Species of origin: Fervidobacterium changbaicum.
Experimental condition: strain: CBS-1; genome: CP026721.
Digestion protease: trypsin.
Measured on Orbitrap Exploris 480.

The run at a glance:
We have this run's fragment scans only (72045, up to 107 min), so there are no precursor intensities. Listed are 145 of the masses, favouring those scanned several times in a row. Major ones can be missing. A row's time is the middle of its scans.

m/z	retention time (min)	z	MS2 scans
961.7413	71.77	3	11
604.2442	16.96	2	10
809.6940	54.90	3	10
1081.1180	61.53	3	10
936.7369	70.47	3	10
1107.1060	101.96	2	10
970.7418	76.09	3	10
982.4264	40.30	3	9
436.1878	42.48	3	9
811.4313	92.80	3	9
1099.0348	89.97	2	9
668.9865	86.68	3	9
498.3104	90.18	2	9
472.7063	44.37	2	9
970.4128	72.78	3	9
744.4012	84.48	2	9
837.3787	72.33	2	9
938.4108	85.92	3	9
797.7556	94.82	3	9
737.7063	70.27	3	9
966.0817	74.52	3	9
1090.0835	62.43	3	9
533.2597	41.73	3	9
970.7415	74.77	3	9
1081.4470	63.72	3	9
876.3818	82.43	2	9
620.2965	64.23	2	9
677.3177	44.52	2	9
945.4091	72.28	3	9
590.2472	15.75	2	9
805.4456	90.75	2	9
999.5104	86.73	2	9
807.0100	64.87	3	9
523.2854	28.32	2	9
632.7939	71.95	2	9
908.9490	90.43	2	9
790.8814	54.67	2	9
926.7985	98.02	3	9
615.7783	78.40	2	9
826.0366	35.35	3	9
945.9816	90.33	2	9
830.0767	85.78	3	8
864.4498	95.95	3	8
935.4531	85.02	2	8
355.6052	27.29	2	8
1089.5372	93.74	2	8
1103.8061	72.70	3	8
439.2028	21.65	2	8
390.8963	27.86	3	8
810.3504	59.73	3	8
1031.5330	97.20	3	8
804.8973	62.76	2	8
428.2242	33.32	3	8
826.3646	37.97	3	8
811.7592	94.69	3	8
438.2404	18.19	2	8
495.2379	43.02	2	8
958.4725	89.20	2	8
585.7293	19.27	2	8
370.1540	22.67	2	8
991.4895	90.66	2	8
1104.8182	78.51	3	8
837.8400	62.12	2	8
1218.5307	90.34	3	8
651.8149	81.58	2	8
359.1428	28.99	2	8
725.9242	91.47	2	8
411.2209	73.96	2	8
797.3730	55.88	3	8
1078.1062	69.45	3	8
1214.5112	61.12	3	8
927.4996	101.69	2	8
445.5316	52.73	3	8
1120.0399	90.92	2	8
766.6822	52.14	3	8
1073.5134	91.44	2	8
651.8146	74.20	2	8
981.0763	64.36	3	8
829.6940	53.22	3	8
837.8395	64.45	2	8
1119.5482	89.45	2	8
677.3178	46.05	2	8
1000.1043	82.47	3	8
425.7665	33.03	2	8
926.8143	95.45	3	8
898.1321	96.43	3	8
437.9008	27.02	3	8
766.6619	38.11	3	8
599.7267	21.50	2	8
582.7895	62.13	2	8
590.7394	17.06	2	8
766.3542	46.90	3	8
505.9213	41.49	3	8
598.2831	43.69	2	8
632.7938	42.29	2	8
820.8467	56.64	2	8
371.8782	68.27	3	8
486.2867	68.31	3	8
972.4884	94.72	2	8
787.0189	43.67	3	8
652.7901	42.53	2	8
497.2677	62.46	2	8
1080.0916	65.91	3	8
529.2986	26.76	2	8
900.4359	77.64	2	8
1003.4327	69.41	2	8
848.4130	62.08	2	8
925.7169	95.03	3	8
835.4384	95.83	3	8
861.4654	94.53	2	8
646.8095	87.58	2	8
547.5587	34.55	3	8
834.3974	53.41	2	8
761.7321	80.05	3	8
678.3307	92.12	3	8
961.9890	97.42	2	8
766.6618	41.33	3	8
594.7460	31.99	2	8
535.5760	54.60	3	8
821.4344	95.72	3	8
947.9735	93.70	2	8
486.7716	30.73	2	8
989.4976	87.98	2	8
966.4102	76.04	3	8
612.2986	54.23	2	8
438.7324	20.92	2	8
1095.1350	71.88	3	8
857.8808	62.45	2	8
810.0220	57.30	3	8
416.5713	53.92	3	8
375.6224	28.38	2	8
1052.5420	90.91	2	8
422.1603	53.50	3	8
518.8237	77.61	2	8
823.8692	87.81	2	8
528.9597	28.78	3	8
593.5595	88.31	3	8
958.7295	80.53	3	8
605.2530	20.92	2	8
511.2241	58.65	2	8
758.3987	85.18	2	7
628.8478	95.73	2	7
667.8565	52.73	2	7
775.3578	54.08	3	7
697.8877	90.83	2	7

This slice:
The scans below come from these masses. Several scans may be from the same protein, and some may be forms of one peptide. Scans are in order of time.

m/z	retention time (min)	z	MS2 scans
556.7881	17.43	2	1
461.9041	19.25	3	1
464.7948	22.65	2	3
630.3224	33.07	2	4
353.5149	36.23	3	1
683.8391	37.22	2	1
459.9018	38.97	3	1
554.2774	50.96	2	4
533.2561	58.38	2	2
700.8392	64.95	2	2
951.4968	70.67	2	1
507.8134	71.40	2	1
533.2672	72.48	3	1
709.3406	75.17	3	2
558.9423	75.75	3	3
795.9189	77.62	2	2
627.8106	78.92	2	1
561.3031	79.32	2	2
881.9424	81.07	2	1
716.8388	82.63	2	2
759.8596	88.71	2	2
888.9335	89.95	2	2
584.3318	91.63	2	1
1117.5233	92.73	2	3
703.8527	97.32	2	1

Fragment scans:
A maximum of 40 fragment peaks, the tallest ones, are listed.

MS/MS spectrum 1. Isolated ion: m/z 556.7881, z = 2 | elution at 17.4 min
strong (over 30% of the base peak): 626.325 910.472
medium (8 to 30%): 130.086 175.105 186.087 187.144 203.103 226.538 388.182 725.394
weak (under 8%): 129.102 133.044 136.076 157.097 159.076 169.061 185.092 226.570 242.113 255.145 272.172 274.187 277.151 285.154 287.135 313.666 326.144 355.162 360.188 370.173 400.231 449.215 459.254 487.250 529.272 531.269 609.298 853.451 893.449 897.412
Shortlist:
* TTGQVPEQPR, firm, 99%
From: Fibronectin type-III domain-containing protein (CBS1_06750, A0ABX5QSF4)
Assignments: internal TG = 159.076, a2 = 175.105, b2-H2O = 185.092, internal GQ = 186.087, b2 = 203.103, b3-H2O = 242.113, y2-NH3 = 255.145, y2 = 272.172, internal GQV = 285.154, internal TGQ = 287.135, y5²⁺ = 313.666, internal PEQ = 355.162, a4 = 360.188, b4-H2O = 370.173, b4 = 388.182, y3 = 400.231, a5 = 459.254, b5 = 487.250, y4 = 529.272, y5-NH3 = 609.298, y5 = 626.325, y6 = 725.394, y7 = 853.451, y8-NH3 = 893.449, y8 = 910.472

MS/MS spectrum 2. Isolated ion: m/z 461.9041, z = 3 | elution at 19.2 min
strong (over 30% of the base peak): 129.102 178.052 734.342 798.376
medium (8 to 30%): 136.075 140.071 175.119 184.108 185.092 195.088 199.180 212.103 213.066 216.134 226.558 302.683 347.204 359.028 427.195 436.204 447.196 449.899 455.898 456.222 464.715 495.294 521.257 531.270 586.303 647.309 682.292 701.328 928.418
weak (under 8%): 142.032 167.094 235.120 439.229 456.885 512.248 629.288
Shortlist:
* QTLLGHSGQDTAR, firm, 99%
From: Fibronectin type-III domain-containing protein (CBS1_06750, A0ABX5QSF4)
Assignments: y1 = 175.119, b2-H2O = 212.103, y3 = 347.204, y8-H2O²⁺ = 427.195, y8²⁺ = 436.204, precursor-H2O³⁺ = 455.898, y9²⁺ = 464.715, b5-H2O = 495.294, y10-H2O²⁺ = 512.248, y10²⁺ = 521.257, y6 = 647.309, y7 = 734.342, y9 = 928.418

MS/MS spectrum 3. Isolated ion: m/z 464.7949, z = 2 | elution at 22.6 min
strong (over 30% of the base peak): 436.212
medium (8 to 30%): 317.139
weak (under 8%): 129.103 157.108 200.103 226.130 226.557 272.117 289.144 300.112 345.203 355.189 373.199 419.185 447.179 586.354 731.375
Shortlist:
* TKLPTIQK, tentative, 60%
From: Fibronectin type-III domain-containing protein (CBS1_06750, A0ABX5QSF4), if the peptide is right
Assignments: y1-H2O = 129.103, y5 = 586.354

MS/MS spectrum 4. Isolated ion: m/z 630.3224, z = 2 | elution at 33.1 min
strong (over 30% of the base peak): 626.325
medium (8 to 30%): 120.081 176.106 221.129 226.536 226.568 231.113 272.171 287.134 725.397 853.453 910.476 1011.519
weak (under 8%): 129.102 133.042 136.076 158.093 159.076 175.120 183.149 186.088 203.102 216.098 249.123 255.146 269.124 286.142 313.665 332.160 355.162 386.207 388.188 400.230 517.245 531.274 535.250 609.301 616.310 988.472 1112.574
Relative to scan 1, the neutral mass is about 147.07 Da heavier. Recurring here: that scan's y2, y3, y5, y5²⁺, y6, y7 and y8. Shifted by that mass: scan 1's b4 to 535.250 (b5 here).
Shortlist:
* FTTGQVPEQPR, firm, 99%
From: Fibronectin type-III domain-containing protein (CBS1_06750, A0ABX5QSF4)
Assignments: immonium F = 120.081, y1-NH3 = 158.093, internal TG = 159.076, y1 = 175.120, internal GQ = 186.088, internal TT = 203.102, a2 = 221.129, b2-H2O = 231.113, b2 = 249.123, y2-NH3 = 255.146, internal TGQ-H2O = 269.124, y2 = 272.171, internal TGQ = 287.134, y5²⁺ = 313.665, b3-H2O = 332.160, internal PEQ = 355.162, y3 = 400.230, b5-H2O = 517.245, b5 = 535.250, y5-NH3 = 609.301, b6-H2O = 616.310, y5 = 626.325, y6 = 725.397, y7 = 853.453, y8 = 910.476, b9 = 988.472, y9 = 1011.519, y10 = 1112.574

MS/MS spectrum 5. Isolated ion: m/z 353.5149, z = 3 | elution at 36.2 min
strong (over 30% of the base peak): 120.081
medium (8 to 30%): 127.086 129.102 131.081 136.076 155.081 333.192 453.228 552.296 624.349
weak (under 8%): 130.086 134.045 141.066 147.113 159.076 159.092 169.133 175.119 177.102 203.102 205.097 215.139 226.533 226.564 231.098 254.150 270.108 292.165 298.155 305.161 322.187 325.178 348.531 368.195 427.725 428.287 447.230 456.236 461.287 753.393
Shortlist:
* FGTEYKWK, firm, 99%
From: Fibronectin type-III domain-containing protein (CBS1_06750, A0ABX5QSF4)
Assignments: immonium F = 120.081, y1-H2O = 129.102, y1-NH3 = 130.086, internal GT-CO = 131.081, immonium Y = 136.076, internal GT-H2O = 141.066, y1 = 147.113, internal GT = 159.076, immonium W = 159.092, a2 = 177.102, internal TE-CO = 203.102, b2 = 205.097, internal TE = 231.098, internal YK = 292.165, y2 = 333.192, y5-H2O²⁺ = 368.195, y6²⁺ = 427.725, y7-H2O²⁺ = 447.230, y7²⁺ = 456.236, y3 = 461.287, y4 = 624.349, y5 = 753.393

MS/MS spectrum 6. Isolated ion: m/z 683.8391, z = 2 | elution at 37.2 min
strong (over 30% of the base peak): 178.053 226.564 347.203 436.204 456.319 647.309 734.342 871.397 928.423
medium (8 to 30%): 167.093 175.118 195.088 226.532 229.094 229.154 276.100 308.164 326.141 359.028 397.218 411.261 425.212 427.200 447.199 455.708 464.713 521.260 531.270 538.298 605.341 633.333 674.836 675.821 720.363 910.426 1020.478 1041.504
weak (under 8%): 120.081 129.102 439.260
Compared with scan 2, the neutral mass is about 17.03 Da lighter. Shared peaks include scan 2's y1, y3, y6, y7, y8²⁺, y9, y9²⁺ and y10²⁺.
Shortlist:
* (pyro)-QTLLGHSGQDTAR, firm, 99%
From: Fibronectin type-III domain-containing protein (CBS1_06750, A0ABX5QSF4)
Assignments: internal GH-CO = 167.093, y1 = 175.118, internal GH = 195.088, b3-H2O = 308.164, y3 = 347.203, a4 = 411.261, y8-H2O²⁺ = 427.200, y8²⁺ = 436.204, b4 = 439.260, y9-H2O²⁺ = 455.708, y9²⁺ = 464.713, y10²⁺ = 521.260, a6 = 605.341, b6 = 633.333, y6 = 647.309, precursor-H2O²⁺ = 674.836, b7 = 720.363, y7 = 734.342, y8 = 871.397, y9 = 928.423, b10 = 1020.478, y10 = 1041.504

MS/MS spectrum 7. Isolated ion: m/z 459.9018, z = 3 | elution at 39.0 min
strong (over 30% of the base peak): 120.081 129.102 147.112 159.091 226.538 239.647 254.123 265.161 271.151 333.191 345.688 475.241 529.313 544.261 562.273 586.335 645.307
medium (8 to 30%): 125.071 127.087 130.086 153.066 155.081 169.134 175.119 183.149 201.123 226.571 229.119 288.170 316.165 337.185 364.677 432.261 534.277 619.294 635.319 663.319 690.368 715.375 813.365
Shortlist:
* NRFGSTEGPVWK, firm, 99%
From: Fibronectin type-III domain-containing protein (CBS1_06750, A0ABX5QSF4)
Assignments: immonium F = 120.081, internal GP-CO = 127.087, y1-H2O = 129.102, y1-NH3 = 130.086, y1 = 147.112, internal GP = 155.081, immonium W = 159.091, b4-H2O²⁺ = 229.119, b2-NH3 = 254.123, y4²⁺ = 265.161, b2 = 271.151, y2-NH3 = 316.165, y2 = 333.191, y3 = 432.261, b4 = 475.241, y4 = 529.313, a5 = 534.277, b5-H2O = 544.261, b5 = 562.273, y5 = 586.335, b6-H2O = 645.307, b6 = 663.319, y6 = 715.375

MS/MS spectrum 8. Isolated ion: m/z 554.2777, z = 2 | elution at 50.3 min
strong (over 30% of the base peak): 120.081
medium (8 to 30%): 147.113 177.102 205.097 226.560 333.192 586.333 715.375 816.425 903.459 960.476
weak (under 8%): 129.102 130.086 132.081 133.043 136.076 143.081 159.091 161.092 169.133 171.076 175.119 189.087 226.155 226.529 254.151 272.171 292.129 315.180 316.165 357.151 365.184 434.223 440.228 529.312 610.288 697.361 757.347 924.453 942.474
Compared with scan 7, this peptide measures about 270.14 Da lighter. The peaks in common include that scan's y1, y2, y4, y5 and y6. Moved by the same mass: that scan's b4 to 205.097 (b2 here), b5 to 292.129 (b3 here).
Shortlist:
* FGSTEGPVWK, firm, 99%
From: Fibronectin type-III domain-containing protein (CBS1_06750, A0ABX5QSF4)
Assignments: immonium F = 120.081, y1-H2O = 129.102, y1-NH3 = 130.086, y1 = 147.113, immonium W = 159.091, internal ST-CO = 161.092, internal ST-H2O = 171.076, a2 = 177.102, internal ST = 189.087, b2 = 205.097, internal GPV = 254.151, b3 = 292.129, y2-H2O = 315.180, y2-NH3 = 316.165, y2 = 333.192, internal GPVW = 440.228, y4 = 529.312, y5 = 586.333, y6-H2O = 697.361, y6 = 715.375, b8-H2O = 757.347, y7 = 816.425, y8 = 903.459, y9-H2O = 942.474, y9 = 960.476

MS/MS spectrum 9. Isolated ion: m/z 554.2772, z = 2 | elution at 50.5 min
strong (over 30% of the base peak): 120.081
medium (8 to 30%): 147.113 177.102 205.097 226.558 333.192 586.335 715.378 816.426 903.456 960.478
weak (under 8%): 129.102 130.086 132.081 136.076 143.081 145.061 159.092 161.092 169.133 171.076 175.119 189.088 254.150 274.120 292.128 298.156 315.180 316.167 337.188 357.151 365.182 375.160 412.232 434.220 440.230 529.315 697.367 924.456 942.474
The same precursor as scan 8 and at about the same time. Recurring here: scan 8's y1, y2, y4, y5, y6, y7, y8 and y9.
Shortlist:
* FGSTEGPVWK, firm, 99%
From: Fibronectin type-III domain-containing protein (CBS1_06750, A0ABX5QSF4)
Assignments: immonium F = 120.081, y1-H2O = 129.102, y1-NH3 = 130.086, internal GS = 145.061, y1 = 147.113, immonium W = 159.092, internal ST-CO = 161.092, internal ST-H2O = 171.076, a2 = 177.102, internal ST = 189.088, b2 = 205.097, internal GPV = 254.150, b3-H2O = 274.120, b3 = 292.128, y2-H2O = 315.180, y2-NH3 = 316.167, y2 = 333.192, internal GPVW = 440.230, y4 = 529.315, y5 = 586.335, y6-H2O = 697.367, y6 = 715.378, y7 = 816.426, y8 = 903.456, y9-H2O = 942.474, y9 = 960.478

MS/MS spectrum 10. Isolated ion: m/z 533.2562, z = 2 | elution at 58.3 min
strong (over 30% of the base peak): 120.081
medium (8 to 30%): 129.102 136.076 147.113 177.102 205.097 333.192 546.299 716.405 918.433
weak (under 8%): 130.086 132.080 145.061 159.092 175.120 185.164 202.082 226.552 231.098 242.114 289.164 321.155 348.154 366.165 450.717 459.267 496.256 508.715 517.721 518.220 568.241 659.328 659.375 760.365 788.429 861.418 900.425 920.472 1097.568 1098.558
Shortlist:
* FGTTYYWK, firm, 99%
From: Fibronectin type-III domain-containing protein (CBS1_06750, A0ABX5QSF4)
Assignments: immonium F = 120.081, y1-H2O = 129.102, y1-NH3 = 130.086, immonium Y = 136.076, y1 = 147.113, immonium W = 159.092, a2 = 177.102, b2 = 205.097, y2 = 333.192, internal TTY-H2O = 348.154, internal TTY = 366.165, y7-H2O²⁺ = 450.717, y3 = 496.256, y5 = 760.365, y6 = 861.418, y7-H2O = 900.425, y7 = 918.433

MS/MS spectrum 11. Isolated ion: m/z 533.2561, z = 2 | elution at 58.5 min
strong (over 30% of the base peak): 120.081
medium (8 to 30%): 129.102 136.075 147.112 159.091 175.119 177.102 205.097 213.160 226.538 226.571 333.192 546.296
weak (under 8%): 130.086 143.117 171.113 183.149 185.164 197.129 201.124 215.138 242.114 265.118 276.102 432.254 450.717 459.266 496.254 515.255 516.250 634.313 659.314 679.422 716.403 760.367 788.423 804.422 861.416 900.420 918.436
The same precursor as scan 10 and at about the same time. The peaks in common include that scan's b2, y1, y2, y3, y5, y6 and y7.
Shortlist:
* FGTTYYWK, firm, 99%
From: Fibronectin type-III domain-containing protein (CBS1_06750, A0ABX5QSF4)
Assignments: immonium F = 120.081, y1-H2O = 129.102, y1-NH3 = 130.086, immonium Y = 136.075, y1 = 147.112, immonium W = 159.091, a2 = 177.102, b2 = 205.097, internal TY = 265.118, y2 = 333.192, y7-H2O²⁺ = 450.717, y3 = 496.254, y4 = 659.314, y5 = 760.367, y6 = 861.416, y7-H2O = 900.420, y7 = 918.436

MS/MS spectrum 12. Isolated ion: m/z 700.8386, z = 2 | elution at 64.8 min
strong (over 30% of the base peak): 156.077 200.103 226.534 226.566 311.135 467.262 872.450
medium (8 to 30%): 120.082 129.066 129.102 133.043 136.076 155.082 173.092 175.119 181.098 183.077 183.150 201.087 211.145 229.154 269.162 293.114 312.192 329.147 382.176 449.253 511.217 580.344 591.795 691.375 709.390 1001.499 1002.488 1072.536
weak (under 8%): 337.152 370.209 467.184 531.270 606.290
Shortlist:
* EAQAEYELPTLH, firm, 99%
From: Fibronectin type-III domain-containing protein (CBS1_06750, A0ABX5QSF4)
Assignments: immonium Y = 136.076, y1 = 156.077, a2 = 173.092, b2-H2O = 183.077, internal LP-CO = 183.150, internal AQ = 200.103, b2 = 201.087, internal LP = 211.145, y2 = 269.162, internal EY = 293.114, b3-H2O = 311.135, internal LPT = 312.192, b3 = 329.147, y3 = 370.209, b4-H2O = 382.176, y4-H2O = 449.253, y4 = 467.262, b5-H2O = 511.217, y5 = 580.344, y10-H2O²⁺ = 591.795, y6-H2O = 691.375, y6 = 709.390, y7 = 872.450, y8 = 1001.499, y9 = 1072.536

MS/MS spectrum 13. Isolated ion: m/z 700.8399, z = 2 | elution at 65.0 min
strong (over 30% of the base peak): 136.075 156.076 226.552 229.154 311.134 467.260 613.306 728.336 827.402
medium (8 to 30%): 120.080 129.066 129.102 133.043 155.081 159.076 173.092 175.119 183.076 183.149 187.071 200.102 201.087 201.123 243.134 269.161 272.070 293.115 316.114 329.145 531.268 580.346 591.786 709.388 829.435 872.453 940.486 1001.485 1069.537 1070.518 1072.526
Same precursor as scan 12 and at about the same time. Recurring here: scan 12's y1, y2, y4, y5, y6, y7, y8 and y9.
Shortlist:
* EAQAEYELPTLH, firm, 99%
From: Fibronectin type-III domain-containing protein (CBS1_06750, A0ABX5QSF4)
Assignments: immonium Y = 136.075, y1 = 156.076, a2 = 173.092, b2-H2O = 183.076, b2 = 201.087, y2 = 269.161, b3-H2O = 311.134, b3 = 329.145, y4 = 467.260, y5 = 580.346, y10-H2O²⁺ = 591.786, y6 = 709.388, y7 = 872.453, y8 = 1001.485, y9 = 1072.526

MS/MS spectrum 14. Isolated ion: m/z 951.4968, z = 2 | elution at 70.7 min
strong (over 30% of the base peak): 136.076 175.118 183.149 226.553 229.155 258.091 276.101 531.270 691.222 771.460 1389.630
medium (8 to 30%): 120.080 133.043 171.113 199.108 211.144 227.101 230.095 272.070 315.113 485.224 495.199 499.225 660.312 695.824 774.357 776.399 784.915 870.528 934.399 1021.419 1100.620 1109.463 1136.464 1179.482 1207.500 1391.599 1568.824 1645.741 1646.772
Shortlist:
* AVYPENGATEVPVDVTLK, good, 90%
From: Fibronectin type-III domain-containing protein (CBS1_06750, A0ABX5QSF4)
Assignments: immonium Y = 136.076, b2 = 171.113, y7 = 771.460, y15-NH3²⁺ = 776.399, y15²⁺ = 784.915, y8 = 870.528, y10 = 1100.620, y15 = 1568.824

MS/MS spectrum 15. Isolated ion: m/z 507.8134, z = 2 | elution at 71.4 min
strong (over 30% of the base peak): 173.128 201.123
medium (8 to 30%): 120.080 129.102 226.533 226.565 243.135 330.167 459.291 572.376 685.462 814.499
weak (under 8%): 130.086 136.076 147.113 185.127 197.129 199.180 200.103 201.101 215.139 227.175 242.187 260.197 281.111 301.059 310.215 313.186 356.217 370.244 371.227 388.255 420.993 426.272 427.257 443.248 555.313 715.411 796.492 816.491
Shortlist:
* SLELIAQLK, firm, 99%
From: Fibronectin type-III domain-containing protein (CBS1_06750, A0ABX5QSF4)
Assignments: y1-H2O = 129.102, y1-NH3 = 130.086, y1 = 147.113, a2 = 173.128, internal IA = 185.127, internal LI-CO = 199.180, internal AQ = 200.103, b2 = 201.123, internal LE-CO = 215.139, internal LI = 227.175, y2-H2O = 242.187, internal LE = 243.135, y2 = 260.197, internal IAQ = 313.186, b3 = 330.167, internal LEL = 356.217, y3-H2O = 370.244, y3-NH3 = 371.227, y3 = 388.255, internal LIAQ = 426.272, internal ELIA = 427.257, b4 = 443.248, y4 = 459.291, y5 = 572.376, y6 = 685.462, y7-H2O = 796.492, y7 = 814.499

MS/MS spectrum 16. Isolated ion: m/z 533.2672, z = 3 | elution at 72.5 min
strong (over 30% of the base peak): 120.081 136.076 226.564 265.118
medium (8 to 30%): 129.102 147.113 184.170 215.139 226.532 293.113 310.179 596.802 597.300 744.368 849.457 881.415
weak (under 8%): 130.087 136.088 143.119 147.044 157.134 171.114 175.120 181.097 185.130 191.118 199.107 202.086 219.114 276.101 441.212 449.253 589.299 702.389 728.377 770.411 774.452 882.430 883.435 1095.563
Shortlist:
* YELPTLHFGTEYK, firm, 99%
From: Fibronectin type-III domain-containing protein (CBS1_06750, A0ABX5QSF4)
Assignments: immonium F = 120.081, y1-H2O = 129.102, y1-NH3 = 130.087, immonium Y = 136.076, y1 = 147.113, internal PT-CO = 171.114, internal PT-H2O = 181.097, internal PT = 199.107, internal TL = 215.139, a2 = 265.118, b2 = 293.113, y2 = 310.179, y7²⁺ = 441.212, internal PTLH = 449.253, y10²⁺ = 596.802, y10²⁺ M+1 = 597.300, y7 = 881.415

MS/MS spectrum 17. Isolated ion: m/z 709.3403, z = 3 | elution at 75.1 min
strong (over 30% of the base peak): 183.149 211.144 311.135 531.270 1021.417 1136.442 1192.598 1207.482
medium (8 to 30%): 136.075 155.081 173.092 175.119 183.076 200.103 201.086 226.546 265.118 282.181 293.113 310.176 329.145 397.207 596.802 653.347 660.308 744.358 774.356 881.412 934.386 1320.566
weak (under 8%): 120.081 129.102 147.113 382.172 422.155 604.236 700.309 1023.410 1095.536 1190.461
Against scan 16, the neutral mass is about 528.22 Da heavier. Recurring here: scan 16's y1, y2, y7 and y10²⁺.
Shortlist:
* EAQAEYELPTLHFGTEYK, firm, 99%
From: Fibronectin type-III domain-containing protein (CBS1_06750, A0ABX5QSF4)
Assignments: immonium F = 120.081, y1-H2O = 129.102, immonium Y = 136.075, y1 = 147.113, a2 = 173.092, b2-H2O = 183.076, b2 = 201.086, y2 = 310.176, b3-H2O = 311.135, b3 = 329.145, b4-H2O = 382.172, internal EYE = 422.155, y10²⁺ = 596.802, y11²⁺ = 653.347, y6 = 744.358, y7 = 881.412, y9 = 1095.536, y10 = 1192.598

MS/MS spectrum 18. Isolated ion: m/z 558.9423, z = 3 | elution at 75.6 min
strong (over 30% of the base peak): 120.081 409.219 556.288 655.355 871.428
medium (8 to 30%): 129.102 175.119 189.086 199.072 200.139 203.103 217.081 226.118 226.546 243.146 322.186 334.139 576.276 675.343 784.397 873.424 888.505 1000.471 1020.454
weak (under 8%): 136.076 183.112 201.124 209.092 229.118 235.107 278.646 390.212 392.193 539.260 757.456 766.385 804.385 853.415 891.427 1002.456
Shortlist:
* NKFGEVESEVFSFR, firm, 98%
From: Fibronectin type-III domain-containing protein (CBS1_06750, A0ABX5QSF4)
Assignments: immonium F = 120.081, y1 = 175.119, internal ES-CO = 189.086, internal ES-H2O = 199.072, internal EV-CO = 201.124, internal ES = 217.081, b2-NH3 = 226.118, internal EV = 229.118, internal FS = 235.107, b2 = 243.146, y4²⁺ = 278.646, y2 = 322.186, internal FGE = 334.139, b3 = 390.212, y3-NH3 = 392.193, y3 = 409.219, y4-NH3 = 539.260, y4 = 556.288, b5 = 576.276, y5 = 655.355, b6 = 675.343, y6-H2O = 766.385, y6 = 784.397, b7 = 804.385, y7-H2O = 853.415, y7 = 871.428, b8 = 891.427, y8 = 1000.471, b9-H2O = 1002.456, b9 = 1020.454

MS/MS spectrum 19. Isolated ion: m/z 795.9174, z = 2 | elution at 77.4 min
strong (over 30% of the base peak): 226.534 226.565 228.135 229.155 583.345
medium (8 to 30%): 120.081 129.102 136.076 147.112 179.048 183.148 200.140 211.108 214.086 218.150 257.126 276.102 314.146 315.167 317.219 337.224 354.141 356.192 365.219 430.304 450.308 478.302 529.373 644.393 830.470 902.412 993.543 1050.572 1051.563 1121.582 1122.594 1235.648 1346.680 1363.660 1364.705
Shortlist:
* VQQNAGYWDVLVAK, firm, 99%
From: Fibronectin type-III domain-containing protein (CBS1_06750, A0ABX5QSF4)
Assignments: y1-H2O = 129.102, immonium Y = 136.076, y1 = 147.112, a2 = 200.140, b2-NH3 = 211.108, y2 = 218.150, b2 = 228.135, internal QNA = 314.146, y3 = 317.219, b3 = 356.192, y4 = 430.304, y5 = 529.373, y6 = 644.393, y7 = 830.470, y8 = 993.543, y9 = 1050.572, y10 = 1121.582, y10 M+1 = 1122.594, y11 = 1235.648, y12-NH3 = 1346.680

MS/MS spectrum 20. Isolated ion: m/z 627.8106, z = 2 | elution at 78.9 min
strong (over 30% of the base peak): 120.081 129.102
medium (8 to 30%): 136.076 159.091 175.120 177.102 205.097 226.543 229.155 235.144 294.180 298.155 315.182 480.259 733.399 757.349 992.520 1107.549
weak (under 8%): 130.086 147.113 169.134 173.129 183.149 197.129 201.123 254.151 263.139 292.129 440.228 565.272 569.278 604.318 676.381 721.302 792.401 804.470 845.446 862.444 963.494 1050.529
Compared with scan 8, this peptide measures about 147.07 Da heavier. The peaks in common include that scan's b2 and b3. Shifted by that mass: scan 8's y1 to 294.180 (y2 here), y2 to 480.259 (y3 here), y4 to 676.381 (y5 here), y5 to 733.399 (y6 here), y6 to 862.444 (y7 here).
Shortlist:
* FGSTEGPVWKF, firm, 99%
From: Fibronectin type-III domain-containing protein (CBS1_06750, A0ABX5QSF4)
Assignments: immonium F = 120.081, immonium W = 159.091, internal PV-CO = 169.134, a2 = 177.102, internal PV = 197.129, b2 = 205.097, internal GPV = 254.151, b3 = 292.129, y2 = 294.180, internal WK = 315.182, internal GPVW = 440.228, y3 = 480.259, y5 = 676.381, y6 = 733.399, b8-H2O = 757.349, y7 = 862.444, y8 = 963.494, y9 = 1050.529, y10 = 1107.549

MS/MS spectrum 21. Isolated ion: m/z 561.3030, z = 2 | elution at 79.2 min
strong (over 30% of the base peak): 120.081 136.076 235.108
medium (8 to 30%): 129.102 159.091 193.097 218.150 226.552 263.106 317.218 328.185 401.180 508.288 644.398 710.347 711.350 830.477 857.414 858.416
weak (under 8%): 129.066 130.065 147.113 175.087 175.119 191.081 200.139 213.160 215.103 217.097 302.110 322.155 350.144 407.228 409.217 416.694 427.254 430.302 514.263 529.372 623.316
Against scan 19, this peptide measures about 469.23 Da lighter. The peaks in common include that scan's y1, y2, y3, y4, y5, y6 and y7.
Shortlist:
* AGYWDVLVAK, firm, 99%
From: Fibronectin type-III domain-containing protein (CBS1_06750, A0ABX5QSF4)
Assignments: b2 = 129.066, y1-H2O = 129.102, immonium Y = 136.076, y1 = 147.113, immonium W = 159.091, y2-H2O = 200.139, internal VL = 213.160, internal DV = 215.103, y2 = 218.150, y3 = 317.218, internal DVL = 328.185, internal WDV = 401.180, y7-NH3²⁺ = 407.228, internal DVLV = 427.254, y4 = 430.302, internal WDVL = 514.263, y5 = 529.372, y6 = 644.398, y7 = 830.477

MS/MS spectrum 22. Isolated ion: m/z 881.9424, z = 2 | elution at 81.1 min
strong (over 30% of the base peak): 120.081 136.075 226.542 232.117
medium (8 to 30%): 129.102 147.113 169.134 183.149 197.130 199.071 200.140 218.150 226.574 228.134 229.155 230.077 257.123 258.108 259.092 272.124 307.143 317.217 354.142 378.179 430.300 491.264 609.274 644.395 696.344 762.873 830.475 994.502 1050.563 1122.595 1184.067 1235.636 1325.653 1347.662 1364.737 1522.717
Compared with scan 19, this peptide measures about 172.05 Da heavier. Recurring here: that scan's y1, y2, y3, y4, y6, y7, y9 and y11.
Shortlist:
* GDVQQNAGYWDVLVAK, firm, 99%
From: Fibronectin type-III domain-containing protein (CBS1_06750, A0ABX5QSF4)
Assignments: y1-H2O = 129.102, immonium Y = 136.075, y1 = 147.113, y2-H2O = 200.140, y2 = 218.150, b3 = 272.124, y3 = 317.217, y4 = 430.300, y6 = 644.395, y7 = 830.475, y9 = 1050.563, y11 = 1235.636

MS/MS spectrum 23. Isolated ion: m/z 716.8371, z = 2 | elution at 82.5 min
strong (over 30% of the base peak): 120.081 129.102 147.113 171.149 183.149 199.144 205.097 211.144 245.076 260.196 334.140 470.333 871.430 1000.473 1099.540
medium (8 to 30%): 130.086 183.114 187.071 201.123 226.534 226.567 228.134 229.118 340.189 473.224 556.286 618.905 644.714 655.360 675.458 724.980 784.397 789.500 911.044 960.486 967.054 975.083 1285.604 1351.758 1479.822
Compared with scan 18, this peptide measures about 242.15 Da lighter. The peaks in common include that scan's y4, y5, y6, y7 and y8. Moved by the same mass: scan 18's b5 to 334.140 (b3 here).
Shortlist:
* FGEVESEVFSFR, good, 90%
From: Fibronectin type-III domain-containing protein (CBS1_06750, A0ABX5QSF4)
Assignments: immonium F = 120.081, b2 = 205.097, b3 = 334.140, y4 = 556.286, y5 = 655.360, y6 = 784.397, y7 = 871.430, y8 = 1000.473, y9 = 1099.540, y11 = 1285.604

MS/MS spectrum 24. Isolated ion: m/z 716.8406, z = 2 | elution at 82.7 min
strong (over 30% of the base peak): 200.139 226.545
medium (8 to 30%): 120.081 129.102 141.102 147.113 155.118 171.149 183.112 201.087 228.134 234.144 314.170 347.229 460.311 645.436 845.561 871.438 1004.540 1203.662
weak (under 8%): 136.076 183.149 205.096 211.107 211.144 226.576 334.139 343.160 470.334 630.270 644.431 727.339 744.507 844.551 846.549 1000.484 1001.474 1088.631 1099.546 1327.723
Same precursor as scan 23 and at about the same time. Shared peaks include scan 23's b2, b3, y7, y8 and y9.
Shortlist:
* FGEVESEVFSFR, good, 90%
From: Fibronectin type-III domain-containing protein (CBS1_06750, A0ABX5QSF4)
Assignments: immonium F = 120.081, b2 = 205.096, b3 = 334.139, y7 = 871.438, y8 = 1000.484, y9 = 1099.546
Another precursor seems to contribute: NIDNETVAILLSK, 2+, precursor 715.40. Ions: y1 = 147.113, b2 = 228.134, y2 = 234.144, b3 = 343.160, y3 = 347.229, y4 = 460.311, y8 = 844.551

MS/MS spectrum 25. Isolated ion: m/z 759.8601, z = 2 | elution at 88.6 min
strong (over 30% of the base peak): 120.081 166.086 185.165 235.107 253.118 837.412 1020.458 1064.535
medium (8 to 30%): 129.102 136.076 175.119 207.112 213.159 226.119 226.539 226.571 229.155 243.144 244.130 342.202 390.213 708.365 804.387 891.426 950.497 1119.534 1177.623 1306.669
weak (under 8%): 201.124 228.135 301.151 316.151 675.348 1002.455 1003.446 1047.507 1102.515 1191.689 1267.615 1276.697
Relative to scan 18, this peptide measures about 156.10 Da lighter. Recurring here: scan 18's b2, b3, b6, b7, b8 and b9. Moved by the same mass: that scan's y2 to 166.086 (y1 here), y3 to 253.118 (y2 here).
Shortlist:
* NKFGEVESEVFSF, firm, 99%
From: Fibronectin type-III domain-containing protein (CBS1_06750, A0ABX5QSF4)
Assignments: immonium F = 120.081, y1 = 166.086, b2-NH3 = 226.119, y2-H2O = 235.107, b2 = 243.144, y2 = 253.118, internal VES = 316.151, b3 = 390.213, b6 = 675.348, b7 = 804.387, b8 = 891.426, b9-H2O = 1002.455, b9-NH3 = 1003.446, b9 = 1020.458, b10-NH3 = 1102.515, b10 = 1119.534

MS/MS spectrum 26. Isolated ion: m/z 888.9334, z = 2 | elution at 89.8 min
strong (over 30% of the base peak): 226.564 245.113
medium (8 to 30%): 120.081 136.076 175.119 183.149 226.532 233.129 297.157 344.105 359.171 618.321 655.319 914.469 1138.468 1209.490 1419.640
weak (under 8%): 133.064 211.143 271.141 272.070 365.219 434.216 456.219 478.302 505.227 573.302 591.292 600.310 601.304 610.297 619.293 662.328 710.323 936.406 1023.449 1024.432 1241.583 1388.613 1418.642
Shortlist:
* FTVGNVPAQPFNPYPE, good, 85%
From: Fibronectin type-III domain-containing protein (CBS1_06750, A0ABX5QSF4)
Assignments: immonium F = 120.081, immonium Y = 136.076, y2 = 245.113, internal VGN = 271.141, internal PAQ = 297.157, internal PFN = 359.171, y4 = 505.227, b6-H2O = 600.310, b6-NH3 = 601.304, b6 = 618.321, internal PAQPFN = 655.319, b9 = 914.469, y11-NH3 = 1241.583

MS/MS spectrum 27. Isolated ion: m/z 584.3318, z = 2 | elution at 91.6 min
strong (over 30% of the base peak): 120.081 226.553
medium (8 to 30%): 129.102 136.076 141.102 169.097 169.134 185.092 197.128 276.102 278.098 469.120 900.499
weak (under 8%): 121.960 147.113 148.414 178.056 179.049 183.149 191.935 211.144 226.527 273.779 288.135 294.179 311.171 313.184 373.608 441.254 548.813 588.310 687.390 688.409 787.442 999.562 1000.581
Shortlist:
* APVNVVFFFK, firm, 99%
From: Metallo-beta-lactamase domain-containing protein (CBS1_07180, A0ABX5QT13)
Assignments: immonium F = 120.081, y1-H2O = 129.102, a2 = 141.102, y1 = 147.113, b2 = 169.097, y2 = 294.179, internal PVN = 311.171, y3 = 441.254, y9²⁺ = 548.813, y4 = 588.310, y5 = 687.390, y7 = 900.499, y8 = 999.562

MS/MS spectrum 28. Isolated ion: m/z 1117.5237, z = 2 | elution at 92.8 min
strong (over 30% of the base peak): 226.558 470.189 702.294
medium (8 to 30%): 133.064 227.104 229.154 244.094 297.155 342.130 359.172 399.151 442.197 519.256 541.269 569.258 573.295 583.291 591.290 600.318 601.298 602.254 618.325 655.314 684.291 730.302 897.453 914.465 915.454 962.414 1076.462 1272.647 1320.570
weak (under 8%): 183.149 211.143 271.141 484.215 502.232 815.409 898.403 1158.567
Relative to scan 26, this peptide measures about 457.18 Da heavier. Shared peaks include scan 26's b6 and b9. Moved by the same mass: that scan's y2 to 702.294 (y7 here), y4 to 962.414 (y9 here).
Shortlist:
* FTVGNVPAQPFNPYPEDGAVD, good, 90%
From: Fibronectin type-III domain-containing protein (CBS1_06750, A0ABX5QSF4)
Assignments: internal DGA = 244.094, internal VGN = 271.141, internal PAQ = 297.155, internal PED = 342.130, internal PFN = 359.172, internal PEDG = 399.151, internal PEDGA = 470.189, b5-NH3 = 502.232, b5 = 519.256, internal PEDGAV = 569.258, b6-H2O = 600.318, b6-NH3 = 601.298, b6 = 618.325, y7-H2O = 684.291, y7 = 702.294, b9-NH3 = 897.453, b9 = 914.465, y9 = 962.414, y10 = 1076.462, b12 = 1272.647, y12 = 1320.570

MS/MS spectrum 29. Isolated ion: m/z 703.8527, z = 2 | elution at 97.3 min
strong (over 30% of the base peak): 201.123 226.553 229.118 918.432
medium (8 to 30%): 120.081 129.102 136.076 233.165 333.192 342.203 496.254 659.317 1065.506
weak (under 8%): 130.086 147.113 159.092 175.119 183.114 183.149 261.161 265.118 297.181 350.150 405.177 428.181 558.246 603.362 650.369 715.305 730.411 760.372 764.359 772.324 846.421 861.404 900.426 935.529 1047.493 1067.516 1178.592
Compared with scan 10, this peptide measures about 341.19 Da heavier. The peaks in common include that scan's y1, y2, y3, y5, y6 and y7.
Shortlist:
* DLLFGTTYYWK, firm, 99%
From: Fibronectin type-III domain-containing protein (CBS1_06750, A0ABX5QSF4)
Assignments: immonium F = 120.081, y1-H2O = 129.102, y1-NH3 = 130.086, immonium Y = 136.076, y1 = 147.113, immonium W = 159.092, a2 = 201.123, b2 = 229.118, internal LF-CO = 233.165, internal LF = 261.161, internal TY = 265.118, y2 = 333.192, b3 = 342.203, internal YW = 350.150, internal TYY = 428.181, y3 = 496.254, y4 = 659.317, y5 = 760.372, y6 = 861.404, y7-H2O = 900.426, y7 = 918.432, y8-H2O = 1047.493, y8 = 1065.506, y9 = 1178.592

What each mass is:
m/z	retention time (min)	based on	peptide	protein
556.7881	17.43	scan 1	TTGQVPEQPR	Fibronectin type-III domain-containing protein (A0ABX5QSF4)
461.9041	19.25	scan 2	QTLLGHSGQDTAR	Fibronectin type-III domain-containing protein (A0ABX5QSF4)
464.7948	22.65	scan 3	TKLPTIQK (uncertain)	Fibronectin type-III domain-containing protein (A0ABX5QSF4), if the peptide is right
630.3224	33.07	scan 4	FTTGQVPEQPR	Fibronectin type-III domain-containing protein (A0ABX5QSF4)
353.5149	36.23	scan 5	FGTEYKWK	Fibronectin type-III domain-containing protein (A0ABX5QSF4)
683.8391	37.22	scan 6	(pyro)-QTLLGHSGQDTAR	Fibronectin type-III domain-containing protein (A0ABX5QSF4)
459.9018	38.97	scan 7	NRFGSTEGPVWK	Fibronectin type-III domain-containing protein (A0ABX5QSF4)
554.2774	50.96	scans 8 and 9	FGSTEGPVWK	Fibronectin type-III domain-containing protein (A0ABX5QSF4)
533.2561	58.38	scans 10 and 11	FGTTYYWK	Fibronectin type-III domain-containing protein (A0ABX5QSF4)
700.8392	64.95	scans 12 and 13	EAQAEYELPTLH	Fibronectin type-III domain-containing protein (A0ABX5QSF4)
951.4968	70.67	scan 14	AVYPENGATEVPVDVTLK	Fibronectin type-III domain-containing protein (A0ABX5QSF4)
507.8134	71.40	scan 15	SLELIAQLK	Fibronectin type-III domain-containing protein (A0ABX5QSF4)
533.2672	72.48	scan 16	YELPTLHFGTEYK	Fibronectin type-III domain-containing protein (A0ABX5QSF4)
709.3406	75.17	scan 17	EAQAEYELPTLHFGTEYK	Fibronectin type-III domain-containing protein (A0ABX5QSF4)
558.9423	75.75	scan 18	NKFGEVESEVFSFR	Fibronectin type-III domain-containing protein (A0ABX5QSF4)
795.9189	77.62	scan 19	VQQNAGYWDVLVAK	Fibronectin type-III domain-containing protein (A0ABX5QSF4)
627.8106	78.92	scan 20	FGSTEGPVWKF	Fibronectin type-III domain-containing protein (A0ABX5QSF4)
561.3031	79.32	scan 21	AGYWDVLVAK	Fibronectin type-III domain-containing protein (A0ABX5QSF4)
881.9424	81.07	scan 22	GDVQQNAGYWDVLVAK	Fibronectin type-III domain-containing protein (A0ABX5QSF4)
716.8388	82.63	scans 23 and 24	FGEVESEVFSFR	Fibronectin type-III domain-containing protein (A0ABX5QSF4)
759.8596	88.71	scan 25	NKFGEVESEVFSF	Fibronectin type-III domain-containing protein (A0ABX5QSF4)
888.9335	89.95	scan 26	FTVGNVPAQPFNPYPE	Fibronectin type-III domain-containing protein (A0ABX5QSF4)
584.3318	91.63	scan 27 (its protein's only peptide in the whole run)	APVNVVFFFK	Metallo-beta-lactamase domain-containing protein (A0ABX5QT13) (rests on one peptide)
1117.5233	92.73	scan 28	FTVGNVPAQPFNPYPEDGAVD	Fibronectin type-III domain-containing protein (A0ABX5QSF4)
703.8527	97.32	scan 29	DLLFGTTYYWK	Fibronectin type-III domain-containing protein (A0ABX5QSF4)

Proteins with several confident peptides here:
- Scans 1, 2, 4, 5, 6, 7, 8, 9, 10, 11, 12, 13, 14, 15, 16, 17, 18, 19, 20, 21, 22, 23, 24, 25, 26, 28 and 29: 22 peptides of Fibronectin type-III domain-containing protein (CBS1_06750, A0ABX5QSF4). These scans cover residues 550-570, 614-624, 629-669, 686-714, 719-732, 741-753 and 1003-1018 of its 1133 residues. Scan 3 may belong here too.